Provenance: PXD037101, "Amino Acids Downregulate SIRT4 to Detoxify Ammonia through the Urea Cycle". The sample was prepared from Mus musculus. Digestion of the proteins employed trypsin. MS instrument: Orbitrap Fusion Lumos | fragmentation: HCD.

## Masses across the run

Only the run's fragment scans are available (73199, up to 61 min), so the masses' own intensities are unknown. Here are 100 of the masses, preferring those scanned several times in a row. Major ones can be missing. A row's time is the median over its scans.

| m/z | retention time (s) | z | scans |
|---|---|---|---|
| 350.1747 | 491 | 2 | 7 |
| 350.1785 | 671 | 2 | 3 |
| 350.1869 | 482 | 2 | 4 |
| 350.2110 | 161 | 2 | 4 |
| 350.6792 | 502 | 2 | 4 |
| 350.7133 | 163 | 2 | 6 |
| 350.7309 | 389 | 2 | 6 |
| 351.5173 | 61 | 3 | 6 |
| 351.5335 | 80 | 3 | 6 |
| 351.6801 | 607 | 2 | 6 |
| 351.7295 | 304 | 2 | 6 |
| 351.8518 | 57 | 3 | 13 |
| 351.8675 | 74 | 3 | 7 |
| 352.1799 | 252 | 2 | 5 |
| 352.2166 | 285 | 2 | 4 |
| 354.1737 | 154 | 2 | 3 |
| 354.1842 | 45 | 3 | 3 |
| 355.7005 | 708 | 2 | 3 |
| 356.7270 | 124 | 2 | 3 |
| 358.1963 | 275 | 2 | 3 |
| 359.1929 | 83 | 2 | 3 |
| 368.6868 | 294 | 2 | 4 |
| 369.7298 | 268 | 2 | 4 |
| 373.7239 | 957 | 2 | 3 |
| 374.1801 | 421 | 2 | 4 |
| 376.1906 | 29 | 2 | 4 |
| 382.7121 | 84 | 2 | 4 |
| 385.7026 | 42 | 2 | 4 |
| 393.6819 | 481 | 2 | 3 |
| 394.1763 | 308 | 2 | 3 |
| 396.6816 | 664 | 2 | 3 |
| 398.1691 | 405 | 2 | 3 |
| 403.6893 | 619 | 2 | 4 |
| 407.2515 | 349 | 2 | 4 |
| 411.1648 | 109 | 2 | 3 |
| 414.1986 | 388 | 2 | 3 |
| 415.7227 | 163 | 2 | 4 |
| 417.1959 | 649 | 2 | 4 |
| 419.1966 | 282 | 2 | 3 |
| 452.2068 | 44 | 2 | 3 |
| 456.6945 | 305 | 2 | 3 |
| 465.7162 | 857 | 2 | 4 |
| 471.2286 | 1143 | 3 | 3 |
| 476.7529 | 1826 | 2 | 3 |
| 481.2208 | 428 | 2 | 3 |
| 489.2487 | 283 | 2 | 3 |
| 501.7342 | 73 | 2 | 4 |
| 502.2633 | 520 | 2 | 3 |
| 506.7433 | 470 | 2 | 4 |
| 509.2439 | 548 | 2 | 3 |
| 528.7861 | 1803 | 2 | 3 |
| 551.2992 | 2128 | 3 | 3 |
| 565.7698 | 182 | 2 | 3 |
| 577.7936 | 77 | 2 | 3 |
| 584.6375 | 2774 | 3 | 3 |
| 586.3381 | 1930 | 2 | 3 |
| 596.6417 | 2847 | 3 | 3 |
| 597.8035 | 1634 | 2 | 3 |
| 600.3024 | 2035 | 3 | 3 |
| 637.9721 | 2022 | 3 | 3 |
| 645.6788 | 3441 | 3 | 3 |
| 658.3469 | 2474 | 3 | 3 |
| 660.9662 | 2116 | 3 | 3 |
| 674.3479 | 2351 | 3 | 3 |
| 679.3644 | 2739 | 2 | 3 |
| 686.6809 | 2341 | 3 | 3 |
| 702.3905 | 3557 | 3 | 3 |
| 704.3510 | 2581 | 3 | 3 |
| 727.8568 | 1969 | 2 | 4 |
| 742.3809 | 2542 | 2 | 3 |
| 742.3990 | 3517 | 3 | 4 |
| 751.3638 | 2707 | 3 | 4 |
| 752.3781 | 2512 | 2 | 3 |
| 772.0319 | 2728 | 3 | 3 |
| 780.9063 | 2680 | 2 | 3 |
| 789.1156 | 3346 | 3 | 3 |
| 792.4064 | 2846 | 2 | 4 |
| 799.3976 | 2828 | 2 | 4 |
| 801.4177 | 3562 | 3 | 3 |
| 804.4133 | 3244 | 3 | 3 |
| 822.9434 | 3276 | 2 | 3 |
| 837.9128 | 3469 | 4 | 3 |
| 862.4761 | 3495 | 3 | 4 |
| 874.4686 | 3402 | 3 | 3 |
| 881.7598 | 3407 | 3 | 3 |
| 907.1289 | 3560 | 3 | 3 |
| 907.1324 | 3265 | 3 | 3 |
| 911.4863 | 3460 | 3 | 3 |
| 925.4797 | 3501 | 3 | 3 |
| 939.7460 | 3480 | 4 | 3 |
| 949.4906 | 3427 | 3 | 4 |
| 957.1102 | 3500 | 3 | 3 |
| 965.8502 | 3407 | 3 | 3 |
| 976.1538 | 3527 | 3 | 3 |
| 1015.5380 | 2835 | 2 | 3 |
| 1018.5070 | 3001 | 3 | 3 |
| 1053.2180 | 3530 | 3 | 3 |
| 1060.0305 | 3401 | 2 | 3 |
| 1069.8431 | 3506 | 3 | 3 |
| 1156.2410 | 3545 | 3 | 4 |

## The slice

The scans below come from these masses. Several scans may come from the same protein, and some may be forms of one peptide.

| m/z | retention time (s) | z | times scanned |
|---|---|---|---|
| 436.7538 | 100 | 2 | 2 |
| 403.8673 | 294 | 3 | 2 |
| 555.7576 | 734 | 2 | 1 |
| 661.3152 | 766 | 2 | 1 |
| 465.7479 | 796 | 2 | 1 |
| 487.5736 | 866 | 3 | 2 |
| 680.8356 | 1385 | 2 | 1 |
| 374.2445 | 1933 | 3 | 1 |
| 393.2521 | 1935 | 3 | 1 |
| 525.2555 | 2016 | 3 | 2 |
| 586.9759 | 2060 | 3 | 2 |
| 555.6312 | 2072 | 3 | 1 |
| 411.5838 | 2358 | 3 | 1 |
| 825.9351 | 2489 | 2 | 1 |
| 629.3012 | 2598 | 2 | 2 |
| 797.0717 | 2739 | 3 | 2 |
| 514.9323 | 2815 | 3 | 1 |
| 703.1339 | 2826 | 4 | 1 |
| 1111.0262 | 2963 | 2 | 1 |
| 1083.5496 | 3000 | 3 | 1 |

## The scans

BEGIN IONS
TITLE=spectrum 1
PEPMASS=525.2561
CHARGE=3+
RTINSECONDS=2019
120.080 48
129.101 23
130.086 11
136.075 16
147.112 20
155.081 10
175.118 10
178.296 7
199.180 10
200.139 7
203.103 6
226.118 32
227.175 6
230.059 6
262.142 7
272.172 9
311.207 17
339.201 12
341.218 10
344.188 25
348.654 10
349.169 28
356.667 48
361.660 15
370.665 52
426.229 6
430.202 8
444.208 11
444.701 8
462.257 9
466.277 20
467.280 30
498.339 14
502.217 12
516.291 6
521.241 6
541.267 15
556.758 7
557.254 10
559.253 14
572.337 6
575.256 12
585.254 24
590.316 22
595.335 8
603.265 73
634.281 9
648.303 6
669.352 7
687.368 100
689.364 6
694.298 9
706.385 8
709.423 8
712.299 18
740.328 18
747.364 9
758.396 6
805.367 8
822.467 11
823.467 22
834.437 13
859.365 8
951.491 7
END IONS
Call: M(ox)QIMT(-h2o)HFPGAISDK
Certainty: 45%
Could also be: MQIM(ox)T(-h2o)HFPGAISDK (prob. 35%)
From: D-beta-hydroxybutyrate dehydrogenase, mitochondrial (Bdh1, Q80XN0), if the peptide is right
Fragment assignments for the first candidate: imm F = 120.080, y1-H2O = 129.101, y1-NH3 = 130.086, y1 = 147.112, internal-PG = 155.081, internal-PGA = 226.118, y2 = 262.142, internal-PGAI = 339.201, y7^2+ = 344.188, y3 = 349.169, b6-H2O^2+ = 361.660, b6^2+ = 370.665, b7^2+ = 444.208, y4 = 462.257, b4-H2O = 502.217, b9^2+ = 521.241, b10^2+ = 556.758, b5-H2O = 585.254, y6 = 590.316, b5 = 603.265, b12-NH3^2+ = 648.303, y7-H2O = 669.352, y7 = 687.368, b6 = 740.328, y8 = 834.437

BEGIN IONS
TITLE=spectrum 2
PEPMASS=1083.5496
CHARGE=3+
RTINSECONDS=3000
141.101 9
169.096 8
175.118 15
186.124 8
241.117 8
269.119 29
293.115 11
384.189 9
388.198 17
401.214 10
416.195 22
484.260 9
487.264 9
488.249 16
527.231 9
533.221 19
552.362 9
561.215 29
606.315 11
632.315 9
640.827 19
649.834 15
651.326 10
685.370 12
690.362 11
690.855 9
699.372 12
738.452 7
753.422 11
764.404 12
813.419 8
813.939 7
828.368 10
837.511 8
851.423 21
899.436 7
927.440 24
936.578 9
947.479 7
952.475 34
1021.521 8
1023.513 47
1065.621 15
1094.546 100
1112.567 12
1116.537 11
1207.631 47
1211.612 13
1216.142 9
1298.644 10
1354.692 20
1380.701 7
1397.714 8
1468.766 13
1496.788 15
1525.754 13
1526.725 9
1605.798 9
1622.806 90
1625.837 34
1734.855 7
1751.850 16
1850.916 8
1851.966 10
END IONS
Call: YEMHPLGVK(cm)VSVVEPGNFIAATSLYSPER
Certainty: 70%
Could also be: nothing close
From: D-beta-hydroxybutyrate dehydrogenase, mitochondrial (Bdh1, Q80XN0), if the peptide is right
Fragment assignments: y1 = 175.118, b2 = 293.115, y3-NH3 = 384.189, y3 = 401.214, internal-PGNF = 416.195, y4 = 488.249, a4 = 533.221, b4 = 561.215, b12-H2O^2+ = 690.855, y6 = 764.404, b7 = 828.368, y7 = 851.423, b8 = 927.440, y8 = 952.475, b18^2+ = 1021.521, y9 = 1023.513, y10 = 1094.546, y11 = 1207.631, y12 = 1354.692, b12-H2O = 1380.701, y13 = 1468.766, y14 = 1525.754, y15-NH3 = 1605.798, y15 = 1622.806, y16-NH3 = 1734.855, y16 = 1751.850, y17 = 1850.916

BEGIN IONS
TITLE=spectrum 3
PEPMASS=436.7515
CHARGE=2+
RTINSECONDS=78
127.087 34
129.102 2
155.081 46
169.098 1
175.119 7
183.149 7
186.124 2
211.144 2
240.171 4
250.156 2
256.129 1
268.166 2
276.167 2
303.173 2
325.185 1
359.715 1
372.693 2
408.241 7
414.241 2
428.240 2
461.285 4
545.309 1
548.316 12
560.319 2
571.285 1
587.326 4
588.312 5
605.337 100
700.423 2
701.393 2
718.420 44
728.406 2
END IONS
Call: GPIGSK(cam)TR
Certainty: 90%
Could also be: nothing close
From: ATP synthase F(1) complex subunit alpha, mitochondrial (Atp5f1a, Q03265)
Fragment assignments: a2 = 127.087, b2 = 155.081, y1 = 175.119, internal-PI-CO = 183.149, internal-PI = 211.144, a3 = 240.171, b3-H2O = 250.156, b3 = 268.166, y2 = 276.167, y5^2+ = 303.173, b4 = 325.185, y6^2+ = 359.715, y7^2+ = 408.241, prec-NH3^2+ = 428.240, y3 = 461.285, y4 = 548.316, y5-H2O = 587.326, y5-NH3 = 588.312, y5 = 605.337, y6-NH3 = 701.393, y6 = 718.420

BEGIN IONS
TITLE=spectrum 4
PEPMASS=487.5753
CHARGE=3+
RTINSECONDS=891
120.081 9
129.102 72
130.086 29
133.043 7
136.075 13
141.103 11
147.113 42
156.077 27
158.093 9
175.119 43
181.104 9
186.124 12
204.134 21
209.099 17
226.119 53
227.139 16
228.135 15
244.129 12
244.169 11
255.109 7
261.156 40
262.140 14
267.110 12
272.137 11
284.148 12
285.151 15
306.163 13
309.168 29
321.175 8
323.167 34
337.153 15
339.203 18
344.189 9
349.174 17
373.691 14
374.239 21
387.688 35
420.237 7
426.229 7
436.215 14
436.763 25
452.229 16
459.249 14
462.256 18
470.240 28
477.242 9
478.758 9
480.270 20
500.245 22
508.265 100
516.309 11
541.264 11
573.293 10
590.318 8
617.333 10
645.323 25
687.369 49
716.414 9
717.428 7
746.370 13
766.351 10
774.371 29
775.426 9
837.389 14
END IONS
Call: DRVHHEPQLSDK
Certainty: 90%
Could also be: nothing close
Fragment assignments: y1-H2O = 129.102, y1-NH3 = 130.086, y1 = 147.113, y2-H2O = 244.129, b2-NH3 = 255.109, y2 = 262.140, b2 = 272.137, b5^2+ = 323.167, internal-PQL = 339.203, y6^2+ = 344.189, y3 = 349.174, b6^2+ = 387.688, b7^2+ = 436.215, y4 = 462.256, y8^2+ = 477.242, a4 = 480.270, b8^2+ = 500.245, b4 = 508.265, internal-PQLSD = 541.264, y5-NH3 = 573.293, y5 = 590.318, a5 = 617.333, b5 = 645.323, y6 = 687.369, a6 = 746.370, b6 = 774.371

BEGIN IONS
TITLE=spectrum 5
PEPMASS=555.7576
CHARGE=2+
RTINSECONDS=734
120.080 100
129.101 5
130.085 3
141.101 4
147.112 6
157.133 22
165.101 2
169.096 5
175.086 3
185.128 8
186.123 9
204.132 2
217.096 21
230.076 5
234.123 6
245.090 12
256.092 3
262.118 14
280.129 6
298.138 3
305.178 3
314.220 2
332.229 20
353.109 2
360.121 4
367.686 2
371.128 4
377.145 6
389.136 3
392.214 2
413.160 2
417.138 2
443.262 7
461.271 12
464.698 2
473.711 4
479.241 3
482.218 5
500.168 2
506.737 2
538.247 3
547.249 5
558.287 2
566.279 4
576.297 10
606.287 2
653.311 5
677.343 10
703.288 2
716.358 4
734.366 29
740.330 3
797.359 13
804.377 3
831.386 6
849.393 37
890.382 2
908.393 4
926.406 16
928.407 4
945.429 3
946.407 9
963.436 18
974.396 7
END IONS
Call: FNDGTDEK(cam)K
Certainty: 75%
Could also be: nothing close
From: ATP synthase F(1) complex subunit alpha, mitochondrial (Atp5f1a, Q03265), if the peptide is right
Fragment assignments: imm F = 120.080, y1-H2O = 129.101, y1-NH3 = 130.085, y1 = 147.112, internal-ND = 230.076, a2 = 234.123, b2-NH3 = 245.090, b2 = 262.118, y2-H2O = 314.220, y2 = 332.229, b3-NH3 = 360.121, y6^2+ = 367.686, b3 = 377.145, b4-NH3 = 417.138, y3-H2O = 443.262, y3 = 461.271, y8-NH3^2+ = 473.711, y8^2+ = 482.218, y4-H2O = 558.287, y4 = 576.297, y5 = 677.343, y6-H2O = 716.358, y6 = 734.366, y7-H2O = 831.386, y7 = 849.393, y8-H2O = 945.429, y8 = 963.436

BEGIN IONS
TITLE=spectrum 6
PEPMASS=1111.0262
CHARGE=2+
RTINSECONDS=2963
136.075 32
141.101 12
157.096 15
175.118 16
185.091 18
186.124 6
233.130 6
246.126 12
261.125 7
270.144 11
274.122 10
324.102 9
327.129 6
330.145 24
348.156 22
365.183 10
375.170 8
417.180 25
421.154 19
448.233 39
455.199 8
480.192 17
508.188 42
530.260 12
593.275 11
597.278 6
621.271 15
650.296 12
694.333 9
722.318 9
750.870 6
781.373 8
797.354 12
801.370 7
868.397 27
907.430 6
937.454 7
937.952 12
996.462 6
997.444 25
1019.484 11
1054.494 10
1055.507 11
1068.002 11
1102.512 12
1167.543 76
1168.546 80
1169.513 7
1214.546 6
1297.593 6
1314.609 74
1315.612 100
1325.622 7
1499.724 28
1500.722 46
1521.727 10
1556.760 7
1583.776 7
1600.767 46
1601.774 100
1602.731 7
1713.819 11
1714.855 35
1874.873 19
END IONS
Call: SPYC(cam)ITK(cam)FGIEAFSDC(cam)LR
Certainty: 90%
Could also be: nothing close
From: D-beta-hydroxybutyrate dehydrogenase, mitochondrial (Bdh1, Q80XN0)
Fragment assignments: imm Y = 136.075, a2 = 157.096, y1 = 175.118, b2 = 185.091, internal-PY-CO = 233.130, internal-C(cam)I-CO = 246.126, internal-PY = 261.125, internal-C(cam)I = 274.122, internal-YC(cam) = 324.102, b3-H2O = 330.145, b3 = 348.156, internal-C(cam)IT = 375.170, internal-PYC(cam) = 421.154, y3 = 448.233, a4 = 480.192, b4 = 508.188, a5 = 593.275, b5 = 621.271, y5 = 650.296, b6 = 722.318, y6 = 797.354, y7 = 868.397, b7 = 907.430, y15^2+ = 937.454, y15^2+ iso1 = 937.952, y8 = 997.444, b8 = 1054.494, prec-NH3^2+ = 1102.512, y10 = 1167.543, y10 iso1 = 1168.546, y11-NH3 = 1297.593, y11 = 1314.609, y11 iso1 = 1315.612, y12 = 1499.724, y12 iso1 = 1500.722, y13-NH3 = 1583.776, y13 = 1600.767

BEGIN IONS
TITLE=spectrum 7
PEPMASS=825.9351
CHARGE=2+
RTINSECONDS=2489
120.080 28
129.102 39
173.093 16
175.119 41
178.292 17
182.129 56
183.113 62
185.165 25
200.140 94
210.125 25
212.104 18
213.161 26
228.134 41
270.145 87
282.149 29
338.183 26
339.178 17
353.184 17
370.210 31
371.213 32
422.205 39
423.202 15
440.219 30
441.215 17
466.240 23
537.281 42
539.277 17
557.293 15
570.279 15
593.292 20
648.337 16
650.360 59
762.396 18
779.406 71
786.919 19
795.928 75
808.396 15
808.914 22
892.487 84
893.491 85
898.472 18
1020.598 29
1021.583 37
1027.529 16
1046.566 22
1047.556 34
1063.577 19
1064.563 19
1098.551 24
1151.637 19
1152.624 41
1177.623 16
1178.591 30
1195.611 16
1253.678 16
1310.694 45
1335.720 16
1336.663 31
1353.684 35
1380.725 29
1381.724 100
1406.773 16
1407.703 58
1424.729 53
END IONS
Call: QVAGTMK(carb)LELAQYR
Certainty: 85%
Could also be: nothing close
From: ATP synthase F(1) complex subunit alpha, mitochondrial (Atp5f1a, Q03265)
Fragment assignments: y1 = 175.119, a2 = 200.140, b2-H2O = 210.125, b2 = 228.134, b3-NH3 = 282.149, y2 = 338.183, b5-NH3 = 440.219, y3 = 466.240, y4 = 537.281, b6-H2O = 570.279, y10^2+ = 648.337, y5 = 650.360, y6 = 779.406, y7 = 892.487, y7 iso1 = 893.491, y8-NH3 = 1046.566, y8 = 1063.577

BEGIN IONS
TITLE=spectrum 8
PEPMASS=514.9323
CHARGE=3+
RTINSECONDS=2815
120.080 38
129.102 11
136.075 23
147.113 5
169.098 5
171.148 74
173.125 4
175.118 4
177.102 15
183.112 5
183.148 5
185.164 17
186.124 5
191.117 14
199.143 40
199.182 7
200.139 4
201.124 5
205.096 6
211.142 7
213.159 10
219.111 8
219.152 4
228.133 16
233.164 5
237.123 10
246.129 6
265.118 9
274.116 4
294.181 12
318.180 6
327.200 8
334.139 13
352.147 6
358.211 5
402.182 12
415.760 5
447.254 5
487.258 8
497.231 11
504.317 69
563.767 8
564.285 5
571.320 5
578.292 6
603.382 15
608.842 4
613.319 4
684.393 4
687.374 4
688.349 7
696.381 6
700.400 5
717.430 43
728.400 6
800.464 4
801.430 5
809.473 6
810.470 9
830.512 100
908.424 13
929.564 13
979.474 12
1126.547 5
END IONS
Call: GFLVFAGC(cam)LMK(cam)DK
Certainty: 70%
Could also be: nothing close
From: D-beta-hydroxybutyrate dehydrogenase, mitochondrial (Bdh1, Q80XN0), if the peptide is right
Fragment assignments: imm F = 120.080, y1-H2O = 129.102, y1 = 147.113, a2 = 177.102, b2 = 205.096, b3 = 318.180, y3 = 447.254, y9^2+ = 563.767, y4 = 578.292, y10^2+ = 613.319, y7 = 908.424, y8 = 979.474, y9 = 1126.547

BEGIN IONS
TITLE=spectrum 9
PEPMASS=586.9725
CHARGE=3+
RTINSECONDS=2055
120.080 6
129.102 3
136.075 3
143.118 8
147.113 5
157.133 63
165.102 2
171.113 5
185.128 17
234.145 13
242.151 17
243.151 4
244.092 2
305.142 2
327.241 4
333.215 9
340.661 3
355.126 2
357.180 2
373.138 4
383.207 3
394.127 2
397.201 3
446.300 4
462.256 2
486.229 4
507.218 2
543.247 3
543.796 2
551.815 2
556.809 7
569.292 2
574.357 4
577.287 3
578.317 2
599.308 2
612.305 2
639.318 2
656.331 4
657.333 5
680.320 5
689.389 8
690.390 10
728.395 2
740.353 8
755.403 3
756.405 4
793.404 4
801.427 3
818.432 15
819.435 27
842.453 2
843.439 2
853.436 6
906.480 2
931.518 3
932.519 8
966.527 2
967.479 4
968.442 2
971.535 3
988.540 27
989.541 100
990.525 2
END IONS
Call: DNGK(cam)HALIIYDDLSK
Certainty: 25%
Could also be: (cam)-DNGKHALIIYDDLSK (prob. 5%)
From: ATP synthase F(1) complex subunit alpha, mitochondrial (Atp5f1a, Q03265), if the peptide is right
Fragment assignments for the first candidate: y1-H2O = 129.102, imm Y = 136.075, y1 = 147.113, y2 = 234.145, b5^2+ = 305.142, b6^2+ = 340.661, b7^2+ = 397.201, y4 = 462.256, y5 = 577.287, b6 = 680.320, y12-NH3^2+ = 728.395, y6 = 740.353, y13-H2O^2+ = 756.405, b7 = 793.404, y7 = 853.436, b8 = 906.480, y8 = 966.527

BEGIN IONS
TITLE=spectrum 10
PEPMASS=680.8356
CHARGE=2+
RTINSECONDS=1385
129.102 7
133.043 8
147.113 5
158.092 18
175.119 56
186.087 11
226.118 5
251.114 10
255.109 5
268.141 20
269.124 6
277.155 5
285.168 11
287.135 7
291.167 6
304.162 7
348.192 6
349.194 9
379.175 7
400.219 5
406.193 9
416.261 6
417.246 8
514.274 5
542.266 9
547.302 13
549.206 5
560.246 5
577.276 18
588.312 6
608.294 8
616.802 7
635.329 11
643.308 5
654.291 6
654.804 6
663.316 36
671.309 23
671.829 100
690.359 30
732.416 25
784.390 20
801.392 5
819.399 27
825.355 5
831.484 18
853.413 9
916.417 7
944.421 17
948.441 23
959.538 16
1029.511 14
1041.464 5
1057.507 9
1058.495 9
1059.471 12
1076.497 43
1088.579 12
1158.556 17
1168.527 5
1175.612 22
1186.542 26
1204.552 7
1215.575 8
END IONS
Call: QRQEELC(cam)LER
Certainty: 99%
Could also be: nothing close
From: Retinol-binding protein 4 (Rbp4, Q00724)
Fragment assignments: imm C(cam) = 133.043, y1-NH3 = 158.092, y1 = 175.119, b2-NH3 = 268.141, b2 = 285.168, y2-NH3 = 287.135, y2 = 304.162, y3-NH3 = 400.219, y3 = 417.246, a4 = 514.274, b4 = 542.266, y4-NH3 = 560.246, y4 = 577.276, y9-NH3^2+ = 608.294, y9^2+ = 616.802, b5-NH3 = 654.291, b5 = 671.309, prec-H2O^2+ = 671.829, y5 = 690.359, b6 = 784.390, y6-H2O = 801.392, y6 = 819.399, b7 = 944.421, y7 = 948.441, a8 = 1029.511, b8 = 1057.507, y8-H2O = 1058.495, y8-NH3 = 1059.471, y8 = 1076.497, a9 = 1158.556, b9-H2O = 1168.527, b9 = 1186.542, y9-NH3 = 1215.575

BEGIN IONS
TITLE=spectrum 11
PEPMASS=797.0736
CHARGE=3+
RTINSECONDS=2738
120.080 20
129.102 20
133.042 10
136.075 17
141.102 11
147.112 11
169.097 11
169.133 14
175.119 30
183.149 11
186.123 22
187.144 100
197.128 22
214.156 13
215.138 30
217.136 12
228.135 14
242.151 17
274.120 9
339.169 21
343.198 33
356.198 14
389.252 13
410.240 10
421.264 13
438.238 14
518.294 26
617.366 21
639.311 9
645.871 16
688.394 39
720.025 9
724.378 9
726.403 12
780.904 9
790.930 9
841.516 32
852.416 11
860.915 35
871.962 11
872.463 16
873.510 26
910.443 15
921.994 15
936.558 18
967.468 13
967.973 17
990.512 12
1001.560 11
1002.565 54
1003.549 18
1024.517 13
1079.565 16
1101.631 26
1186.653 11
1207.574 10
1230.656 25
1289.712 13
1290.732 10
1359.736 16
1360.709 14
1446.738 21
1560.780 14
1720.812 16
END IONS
Call: TIQLNVC(cam)NSEEVEK(cam)AVETIR
Certainty: 90%
Could also be: nothing close
From: D-beta-hydroxybutyrate dehydrogenase, mitochondrial (Bdh1, Q80XN0)
Fragment assignments: imm C(cam) = 133.042, y1 = 175.119, y3-H2O^2+ = 186.123, a2 = 187.144, b2-H2O = 197.128, internal-IQ-CO = 214.156, b2 = 215.138, internal-LN = 228.135, internal-IQ = 242.151, b3 = 343.198, y3 = 389.252, y4 = 518.294, y5 = 617.366, y6 = 688.394, y13^2+ = 780.904, y14^2+ = 860.915, y7 = 873.510, y15^2+ = 910.443, y16^2+ = 967.468, y16^2+ iso1 = 967.973, y8 = 1002.565, y9 = 1101.631, y10 = 1230.656, y11 = 1359.736, y12 = 1446.738, y13 = 1560.780, y14 = 1720.812

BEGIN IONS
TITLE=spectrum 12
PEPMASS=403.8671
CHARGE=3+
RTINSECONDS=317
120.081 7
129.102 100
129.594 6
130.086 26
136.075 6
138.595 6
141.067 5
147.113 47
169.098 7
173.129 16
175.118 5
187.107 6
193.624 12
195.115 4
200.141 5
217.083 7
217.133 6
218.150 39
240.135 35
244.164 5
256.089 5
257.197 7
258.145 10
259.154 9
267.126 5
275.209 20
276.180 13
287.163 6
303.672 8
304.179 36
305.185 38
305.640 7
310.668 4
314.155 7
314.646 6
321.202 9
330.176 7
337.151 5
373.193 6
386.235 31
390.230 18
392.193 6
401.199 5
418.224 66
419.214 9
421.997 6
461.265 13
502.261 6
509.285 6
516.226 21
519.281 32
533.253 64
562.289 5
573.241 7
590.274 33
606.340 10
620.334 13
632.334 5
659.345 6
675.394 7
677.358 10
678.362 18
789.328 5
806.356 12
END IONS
Call: RFNDGTDEKK
Certainty: 99%
Could also be: nothing close
From: ATP synthase F(1) complex subunit alpha, mitochondrial (Atp5f1a, Q03265)
Fragment assignments: imm F = 120.081, y1-H2O = 129.102, y2-NH3^2+ = 129.594, y1-NH3 = 130.086, y1 = 147.113, y3-H2O^2+ = 193.624, internal-TD = 217.083, internal-EK-H2O = 240.135, y2-H2O = 257.197, internal-EK = 258.145, b4^2+ = 267.126, y2 = 275.209, a2 = 276.180, b2 = 304.179, y5^2+ = 310.668, y6-H2O^2+ = 330.176, b6-H2O^2+ = 337.151, y3-H2O = 386.235, a3 = 390.230, b3-NH3 = 401.199, b3 = 418.224, y4-NH3 = 502.261, b4-NH3 = 516.226, y4 = 519.281, b4 = 533.253, b5-NH3 = 573.241, b5 = 590.274, y5 = 620.334, y6-H2O = 659.345, y6 = 677.358, b7-NH3 = 789.328, b7 = 806.356

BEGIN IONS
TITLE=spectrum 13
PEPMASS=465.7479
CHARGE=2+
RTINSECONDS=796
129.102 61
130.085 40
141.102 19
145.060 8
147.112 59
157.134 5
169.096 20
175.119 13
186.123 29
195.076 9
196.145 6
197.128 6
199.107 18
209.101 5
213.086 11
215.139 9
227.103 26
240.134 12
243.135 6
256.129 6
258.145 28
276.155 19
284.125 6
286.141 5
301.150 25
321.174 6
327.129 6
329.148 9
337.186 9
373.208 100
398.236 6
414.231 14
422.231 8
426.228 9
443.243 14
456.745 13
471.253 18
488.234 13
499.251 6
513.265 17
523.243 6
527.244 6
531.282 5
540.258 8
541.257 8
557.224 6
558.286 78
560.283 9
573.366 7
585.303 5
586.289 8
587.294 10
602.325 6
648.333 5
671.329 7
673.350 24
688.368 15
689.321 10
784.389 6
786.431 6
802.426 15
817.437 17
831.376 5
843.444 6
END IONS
Call: SGLK(cam)DPEK
Certainty: 75%
Could also be: nothing close
From: D-beta-hydroxybutyrate dehydrogenase, mitochondrial (Bdh1, Q80XN0), if the peptide is right
Fragment assignments: y1-H2O = 129.102, y1-NH3 = 130.085, b2 = 145.060, y1 = 147.112, internal-PE-CO = 199.107, internal-DP = 213.086, internal-PE = 227.103, b3-H2O = 240.134, b3 = 258.145, y2 = 276.155, internal-K(cam)D = 301.150, y3 = 373.208, internal-LK(cam)D = 414.231, y7^2+ = 422.231, b4-NH3 = 426.228, prec-H2O^2+ = 456.745, internal-GLK(cam)D = 471.253, y4 = 488.234, internal-K(cam)DPE = 527.244, b5-NH3 = 541.257, b5 = 558.286, y5 = 673.350, b7 = 784.389, y6 = 786.431, y7 = 843.444

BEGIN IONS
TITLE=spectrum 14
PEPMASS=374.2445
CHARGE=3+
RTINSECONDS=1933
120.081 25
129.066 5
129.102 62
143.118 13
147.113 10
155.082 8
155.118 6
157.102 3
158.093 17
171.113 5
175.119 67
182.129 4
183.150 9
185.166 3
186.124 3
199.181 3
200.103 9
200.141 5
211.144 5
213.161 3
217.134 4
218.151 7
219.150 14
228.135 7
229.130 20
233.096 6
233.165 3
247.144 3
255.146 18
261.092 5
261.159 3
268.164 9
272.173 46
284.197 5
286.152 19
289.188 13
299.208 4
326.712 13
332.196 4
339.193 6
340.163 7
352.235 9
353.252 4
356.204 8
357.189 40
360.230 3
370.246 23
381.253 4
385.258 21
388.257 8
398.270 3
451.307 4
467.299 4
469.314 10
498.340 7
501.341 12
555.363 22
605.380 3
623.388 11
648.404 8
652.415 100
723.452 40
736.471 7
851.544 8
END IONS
Call: VGLKAPGIIPR
Certainty: 99%
Could also be: nothing close
From: ATP synthase F(1) complex subunit alpha, mitochondrial (Atp5f1a, Q03265)
Fragment assignments: a2 = 129.102, internal-GL-CO = 143.118, internal-PG = 155.082, y1-NH3 = 158.093, internal-GL = 171.113, y1 = 175.119, internal-IP-CO = 183.150, internal-KA = 200.141, internal-IP = 211.144, y2-NH3 = 255.146, internal-PGI = 268.164, y2 = 272.173, internal-GII = 284.197, internal-GLK = 299.208, y6^2+ = 326.712, b8-NH3^2+ = 360.230, internal-GLKA = 370.246, b4-NH3 = 381.253, y3 = 385.258, b5-H2O = 451.307, b5 = 469.314, y4 = 498.340, y5 = 555.363, b7-H2O = 605.380, b7 = 623.388, y6 = 652.415, y7 = 723.452, b8 = 736.471, y8 = 851.544

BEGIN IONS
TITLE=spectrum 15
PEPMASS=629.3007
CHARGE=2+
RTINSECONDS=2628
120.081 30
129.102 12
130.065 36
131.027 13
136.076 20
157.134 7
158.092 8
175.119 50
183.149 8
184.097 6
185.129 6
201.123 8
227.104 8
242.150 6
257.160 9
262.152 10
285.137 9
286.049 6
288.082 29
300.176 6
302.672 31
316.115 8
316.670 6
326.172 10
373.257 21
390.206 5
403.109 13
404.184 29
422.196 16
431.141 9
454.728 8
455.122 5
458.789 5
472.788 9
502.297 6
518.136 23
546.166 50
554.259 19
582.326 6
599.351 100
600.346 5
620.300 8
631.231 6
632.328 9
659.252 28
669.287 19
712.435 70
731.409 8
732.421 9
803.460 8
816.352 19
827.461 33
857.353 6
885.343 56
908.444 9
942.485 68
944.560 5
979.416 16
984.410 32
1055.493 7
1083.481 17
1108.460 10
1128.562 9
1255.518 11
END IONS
Call: not identified

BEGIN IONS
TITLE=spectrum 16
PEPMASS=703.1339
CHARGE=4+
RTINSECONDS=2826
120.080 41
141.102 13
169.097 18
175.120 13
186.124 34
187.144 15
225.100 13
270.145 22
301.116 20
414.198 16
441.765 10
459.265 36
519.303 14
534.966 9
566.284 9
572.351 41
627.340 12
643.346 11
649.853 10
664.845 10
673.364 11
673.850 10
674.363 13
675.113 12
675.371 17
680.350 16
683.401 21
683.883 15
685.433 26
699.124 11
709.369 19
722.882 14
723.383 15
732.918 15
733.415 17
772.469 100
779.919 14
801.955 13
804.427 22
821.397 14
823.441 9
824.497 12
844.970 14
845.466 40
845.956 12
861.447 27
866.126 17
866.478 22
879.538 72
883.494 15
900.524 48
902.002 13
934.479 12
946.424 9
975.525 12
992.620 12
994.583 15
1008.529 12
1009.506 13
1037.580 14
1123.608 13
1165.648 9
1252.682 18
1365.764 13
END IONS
Call: ITK(cam)FENAFLSHVISQHQSLLGNIR
Certainty: 60%
Could also be: (cam)-ITKFENAFLSHVISQHQSLLGNIR (prob. 5%)
From: ATP synthase F(1) complex subunit alpha, mitochondrial (Atp5f1a, Q03265), if the peptide is right
Fragment assignments for the first candidate: imm F = 120.080, y1 = 175.120, a2 = 187.144, internal-SH = 225.100, y8-H2O^2+ = 441.765, y4 = 459.265, y9^2+ = 519.303, y5 = 572.351, b11-NH3^2+ = 664.845, y6 = 685.433, b12^2+ = 722.882, b12^2+ iso1 = 723.383, y13^2+ = 732.918, y13^2+ iso1 = 733.415, y7 = 772.469, y15^2+ = 844.970, b7 = 861.447, y8-NH3 = 883.494, y8 = 900.524, b8 = 1008.529, y9 = 1037.580, y20-NH3^2+ = 1123.608, y10 = 1165.648, y11 = 1252.682, y12 = 1365.764

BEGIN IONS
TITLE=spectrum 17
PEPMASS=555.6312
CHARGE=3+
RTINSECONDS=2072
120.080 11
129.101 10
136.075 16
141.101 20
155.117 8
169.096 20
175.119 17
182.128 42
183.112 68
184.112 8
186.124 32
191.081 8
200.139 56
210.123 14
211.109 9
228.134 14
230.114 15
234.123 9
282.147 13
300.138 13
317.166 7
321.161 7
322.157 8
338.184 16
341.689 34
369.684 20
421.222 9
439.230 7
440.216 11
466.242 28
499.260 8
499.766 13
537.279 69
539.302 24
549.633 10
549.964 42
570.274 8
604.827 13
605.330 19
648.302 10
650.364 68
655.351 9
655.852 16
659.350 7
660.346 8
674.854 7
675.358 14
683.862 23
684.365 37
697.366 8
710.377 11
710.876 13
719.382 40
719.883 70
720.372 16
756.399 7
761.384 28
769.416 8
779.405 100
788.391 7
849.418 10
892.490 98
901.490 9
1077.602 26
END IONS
Against scan 7, the neutral mass is about 14.02 Da heavier. Recurring here: scan 7's b2, y1, y2, y3, y4, y5, y6 and y7. Moved by the same mass, divided by the ion's charge: that scan's y8 to 1077.602, y10^2+ to 655.351.
Call: QVAGTMK(cam)LELAQYR
Certainty: 90%
Could also be: nothing close
From: ATP synthase F(1) complex subunit alpha, mitochondrial (Atp5f1a, Q03265)
Fragment assignments: imm Y = 136.075, y1 = 175.119, a2 = 200.139, b2-H2O = 210.123, b2-NH3 = 211.109, b2 = 228.134, internal-AGT = 230.114, b3-NH3 = 282.147, internal-MK(cam) = 317.166, y2 = 338.184, b5-H2O = 439.230, b5-NH3 = 440.216, y3 = 466.242, b9-H2O^2+ = 499.260, y4 = 537.279, y8^2+ = 539.302, prec-H2O^3+ = 549.633, b6-H2O = 570.274, y9^2+ = 604.827, y5 = 650.364, y10^2+ = 655.351, y11-H2O^2+ = 674.854, y11^2+ = 683.862, y11^2+ iso1 = 684.365, y12-H2O^2+ = 710.377, y12-H2O^2+ iso1 = 710.876, y12^2+ = 719.382, y6 = 779.405, y7 = 892.490, y8 = 1077.602

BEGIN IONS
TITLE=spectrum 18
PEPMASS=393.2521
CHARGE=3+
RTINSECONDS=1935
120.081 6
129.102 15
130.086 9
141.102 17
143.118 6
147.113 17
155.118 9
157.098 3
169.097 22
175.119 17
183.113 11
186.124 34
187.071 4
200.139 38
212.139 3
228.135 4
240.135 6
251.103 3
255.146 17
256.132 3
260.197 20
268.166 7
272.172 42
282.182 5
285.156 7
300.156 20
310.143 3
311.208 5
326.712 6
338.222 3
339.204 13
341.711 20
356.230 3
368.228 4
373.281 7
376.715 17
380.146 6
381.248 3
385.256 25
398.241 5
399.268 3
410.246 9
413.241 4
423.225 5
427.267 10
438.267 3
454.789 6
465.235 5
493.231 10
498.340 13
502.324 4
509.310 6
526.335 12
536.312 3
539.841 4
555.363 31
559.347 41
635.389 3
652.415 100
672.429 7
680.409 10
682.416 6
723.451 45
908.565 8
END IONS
Relative to scan 14, the neutral mass is about 57.02 Da heavier. The peaks in common include that scan's y1, y2, y3, y4, y5, y6, y6^2+ and y7. Shifted by that mass: that scan's b5 to 526.335, b7 to 680.409, y8 to 908.565.
Call: VGLK(cam)APGIIPR
Certainty: 90%
Could also be: nothing close
From: ATP synthase F(1) complex subunit alpha, mitochondrial (Atp5f1a, Q03265)
Fragment assignments: a2 = 129.102, internal-AP-CO = 141.102, b2 = 157.098, internal-AP = 169.097, y1 = 175.119, y2-NH3 = 255.146, internal-PGI = 268.166, y2 = 272.172, y6^2+ = 326.712, internal-APGI = 339.204, internal-GLK(cam) = 356.230, y3-NH3 = 368.228, internal-PGII = 381.248, y3 = 385.256, internal-GLK(cam)A = 427.267, b4-NH3 = 438.267, y8^2+ = 454.789, y4 = 498.340, b10^2+ = 502.324, b5-NH3 = 509.310, b5 = 526.335, y10^2+ = 539.841, y5 = 555.363, y6-NH3 = 635.389, y6 = 652.415, b7 = 680.409, y7 = 723.451, y8 = 908.565

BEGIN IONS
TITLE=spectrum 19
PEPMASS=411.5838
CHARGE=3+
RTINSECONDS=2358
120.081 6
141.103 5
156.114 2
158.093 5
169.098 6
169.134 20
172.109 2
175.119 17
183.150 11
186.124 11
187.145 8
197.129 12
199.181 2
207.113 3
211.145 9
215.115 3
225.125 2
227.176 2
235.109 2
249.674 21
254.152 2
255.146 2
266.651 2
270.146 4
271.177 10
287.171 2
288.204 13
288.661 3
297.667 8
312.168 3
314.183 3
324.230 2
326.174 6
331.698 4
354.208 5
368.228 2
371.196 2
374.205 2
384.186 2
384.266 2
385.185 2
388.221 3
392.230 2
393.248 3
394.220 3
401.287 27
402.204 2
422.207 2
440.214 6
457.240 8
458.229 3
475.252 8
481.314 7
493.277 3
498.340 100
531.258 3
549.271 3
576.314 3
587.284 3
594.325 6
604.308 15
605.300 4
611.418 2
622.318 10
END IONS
Call: (cam)-TTKSFLPLLR
Certainty: 40%
Could also be: TTK(cam)SFLPLLR (prob. 35%)
From: D-beta-hydroxybutyrate dehydrogenase, mitochondrial (Bdh1, Q80XN0), if the peptide is right
Fragment assignments for the first candidate: imm F = 120.081, y1-NH3 = 158.093, y1 = 175.119, internal-LP-CO = 183.150, internal-LL-CO = 199.181, internal-SF-CO = 207.113, internal-LP = 211.145, internal-LL = 227.176, internal-SF = 235.109, y4^2+ = 249.674, y2-NH3 = 271.177, y2 = 288.204, internal-LPL = 324.230, b3-NH3 = 371.196, b3 = 388.221, y3 = 401.287, b4-H2O = 457.240, b4-NH3 = 458.229, b4 = 475.252, y4-NH3 = 481.314, y4 = 498.340, a5 = 594.325, b5-H2O = 604.308, y5 = 611.418, b5 = 622.318

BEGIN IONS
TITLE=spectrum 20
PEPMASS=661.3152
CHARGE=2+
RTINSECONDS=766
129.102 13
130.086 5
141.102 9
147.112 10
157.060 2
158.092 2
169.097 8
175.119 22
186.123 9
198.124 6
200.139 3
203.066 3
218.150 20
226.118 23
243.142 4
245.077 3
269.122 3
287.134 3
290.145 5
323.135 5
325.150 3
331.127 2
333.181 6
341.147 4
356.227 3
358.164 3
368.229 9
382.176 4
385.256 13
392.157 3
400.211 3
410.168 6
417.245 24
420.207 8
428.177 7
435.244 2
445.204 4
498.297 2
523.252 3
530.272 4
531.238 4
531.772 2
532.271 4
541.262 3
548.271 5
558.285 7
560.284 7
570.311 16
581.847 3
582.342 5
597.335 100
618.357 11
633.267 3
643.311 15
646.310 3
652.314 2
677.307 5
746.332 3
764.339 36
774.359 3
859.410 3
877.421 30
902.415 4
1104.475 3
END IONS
Call: SDGK(cam)ISEQSDAK
Certainty: 90%
Could also be: nothing close
From: ATP synthase F(1) complex subunit alpha, mitochondrial (Atp5f1a, Q03265)
Fragment assignments: y1-H2O = 129.102, y1-NH3 = 130.086, y1 = 147.112, y2-H2O = 200.139, b2 = 203.066, y2 = 218.150, internal-GK(cam)I = 356.227, y4 = 420.207, b4-NH3 = 428.177, b4 = 445.204, y5-NH3 = 531.238, y9^2+ = 531.772, b5-NH3 = 541.262, y5 = 548.271, b5 = 558.285, y10^2+ = 560.284, y6 = 677.307, y7-H2O = 746.332, y7 = 764.339, b7 = 774.359, y8-H2O = 859.410, y8 = 877.421, b8 = 902.415, b10 = 1104.475

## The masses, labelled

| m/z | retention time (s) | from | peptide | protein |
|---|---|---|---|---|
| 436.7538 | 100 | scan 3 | GPIGSK(cam)TR | Atp5f1a |
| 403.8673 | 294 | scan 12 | RFNDGTDEKK | Atp5f1a |
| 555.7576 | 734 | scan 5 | FNDGTDEK(cam)K (uncertain) | Atp5f1a, if the peptide is right |
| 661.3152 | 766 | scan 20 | SDGK(cam)ISEQSDAK | Atp5f1a |
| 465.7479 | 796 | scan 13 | SGLK(cam)DPEK (uncertain) | Bdh1, if the peptide is right |
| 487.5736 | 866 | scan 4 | DRVHHEPQLSDK | - |
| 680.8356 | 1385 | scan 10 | QRQEELC(cam)LER | Rbp4 |
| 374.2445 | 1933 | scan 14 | VGLKAPGIIPR | Atp5f1a |
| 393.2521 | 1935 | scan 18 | VGLK(cam)APGIIPR | Atp5f1a |
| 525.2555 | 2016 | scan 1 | M(ox)QIMT(-h2o)HFPGAISDK (only a guess) | Bdh1, if the peptide is right |
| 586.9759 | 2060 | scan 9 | DNGK(cam)HALIIYDDLSK (only a guess) | Atp5f1a, if the peptide is right |
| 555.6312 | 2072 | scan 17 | QVAGTMK(cam)LELAQYR | Atp5f1a |
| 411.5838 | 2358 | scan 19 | (cam)-TTKSFLPLLR (only a guess) | Bdh1, if the peptide is right |
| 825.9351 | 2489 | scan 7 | QVAGTMK(carb)LELAQYR | Atp5f1a |
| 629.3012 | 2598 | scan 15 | unknown | - |
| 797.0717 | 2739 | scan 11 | TIQLNVC(cam)NSEEVEK(cam)AVETIR | Bdh1 |
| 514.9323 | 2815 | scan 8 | GFLVFAGC(cam)LMK(cam)DK (uncertain) | Bdh1, if the peptide is right |
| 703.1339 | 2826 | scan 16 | ITK(cam)FENAFLSHVISQHQSLLGNIR (uncertain) | Atp5f1a, if the peptide is right |
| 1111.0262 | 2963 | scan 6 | SPYC(cam)ITK(cam)FGIEAFSDC(cam)LR | Bdh1 |
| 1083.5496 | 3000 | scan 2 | YEMHPLGVK(cm)VSVVEPGNFIAATSLYSPER (uncertain) | Bdh1, if the peptide is right |

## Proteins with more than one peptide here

- Scans 3, 7, 12, 14, 17, 18 and 20: 5 peptides of ATP synthase F(1) complex subunit alpha, mitochondrial (Atp5f1a, Q03265). These scans cover residues 162-169, 172-182, 231-240, 428-441 and 528-539 of its 553 residues. Scans 5, 9 and 16 may belong here too.
- Scans 6 and 11: 2 peptides of D-beta-hydroxybutyrate dehydrogenase, mitochondrial (Bdh1, Q80XN0). These scans cover residues 109-128 and 206-223 of its 343 residues. Scans 1, 2, 8, 13 and 19 may belong here too.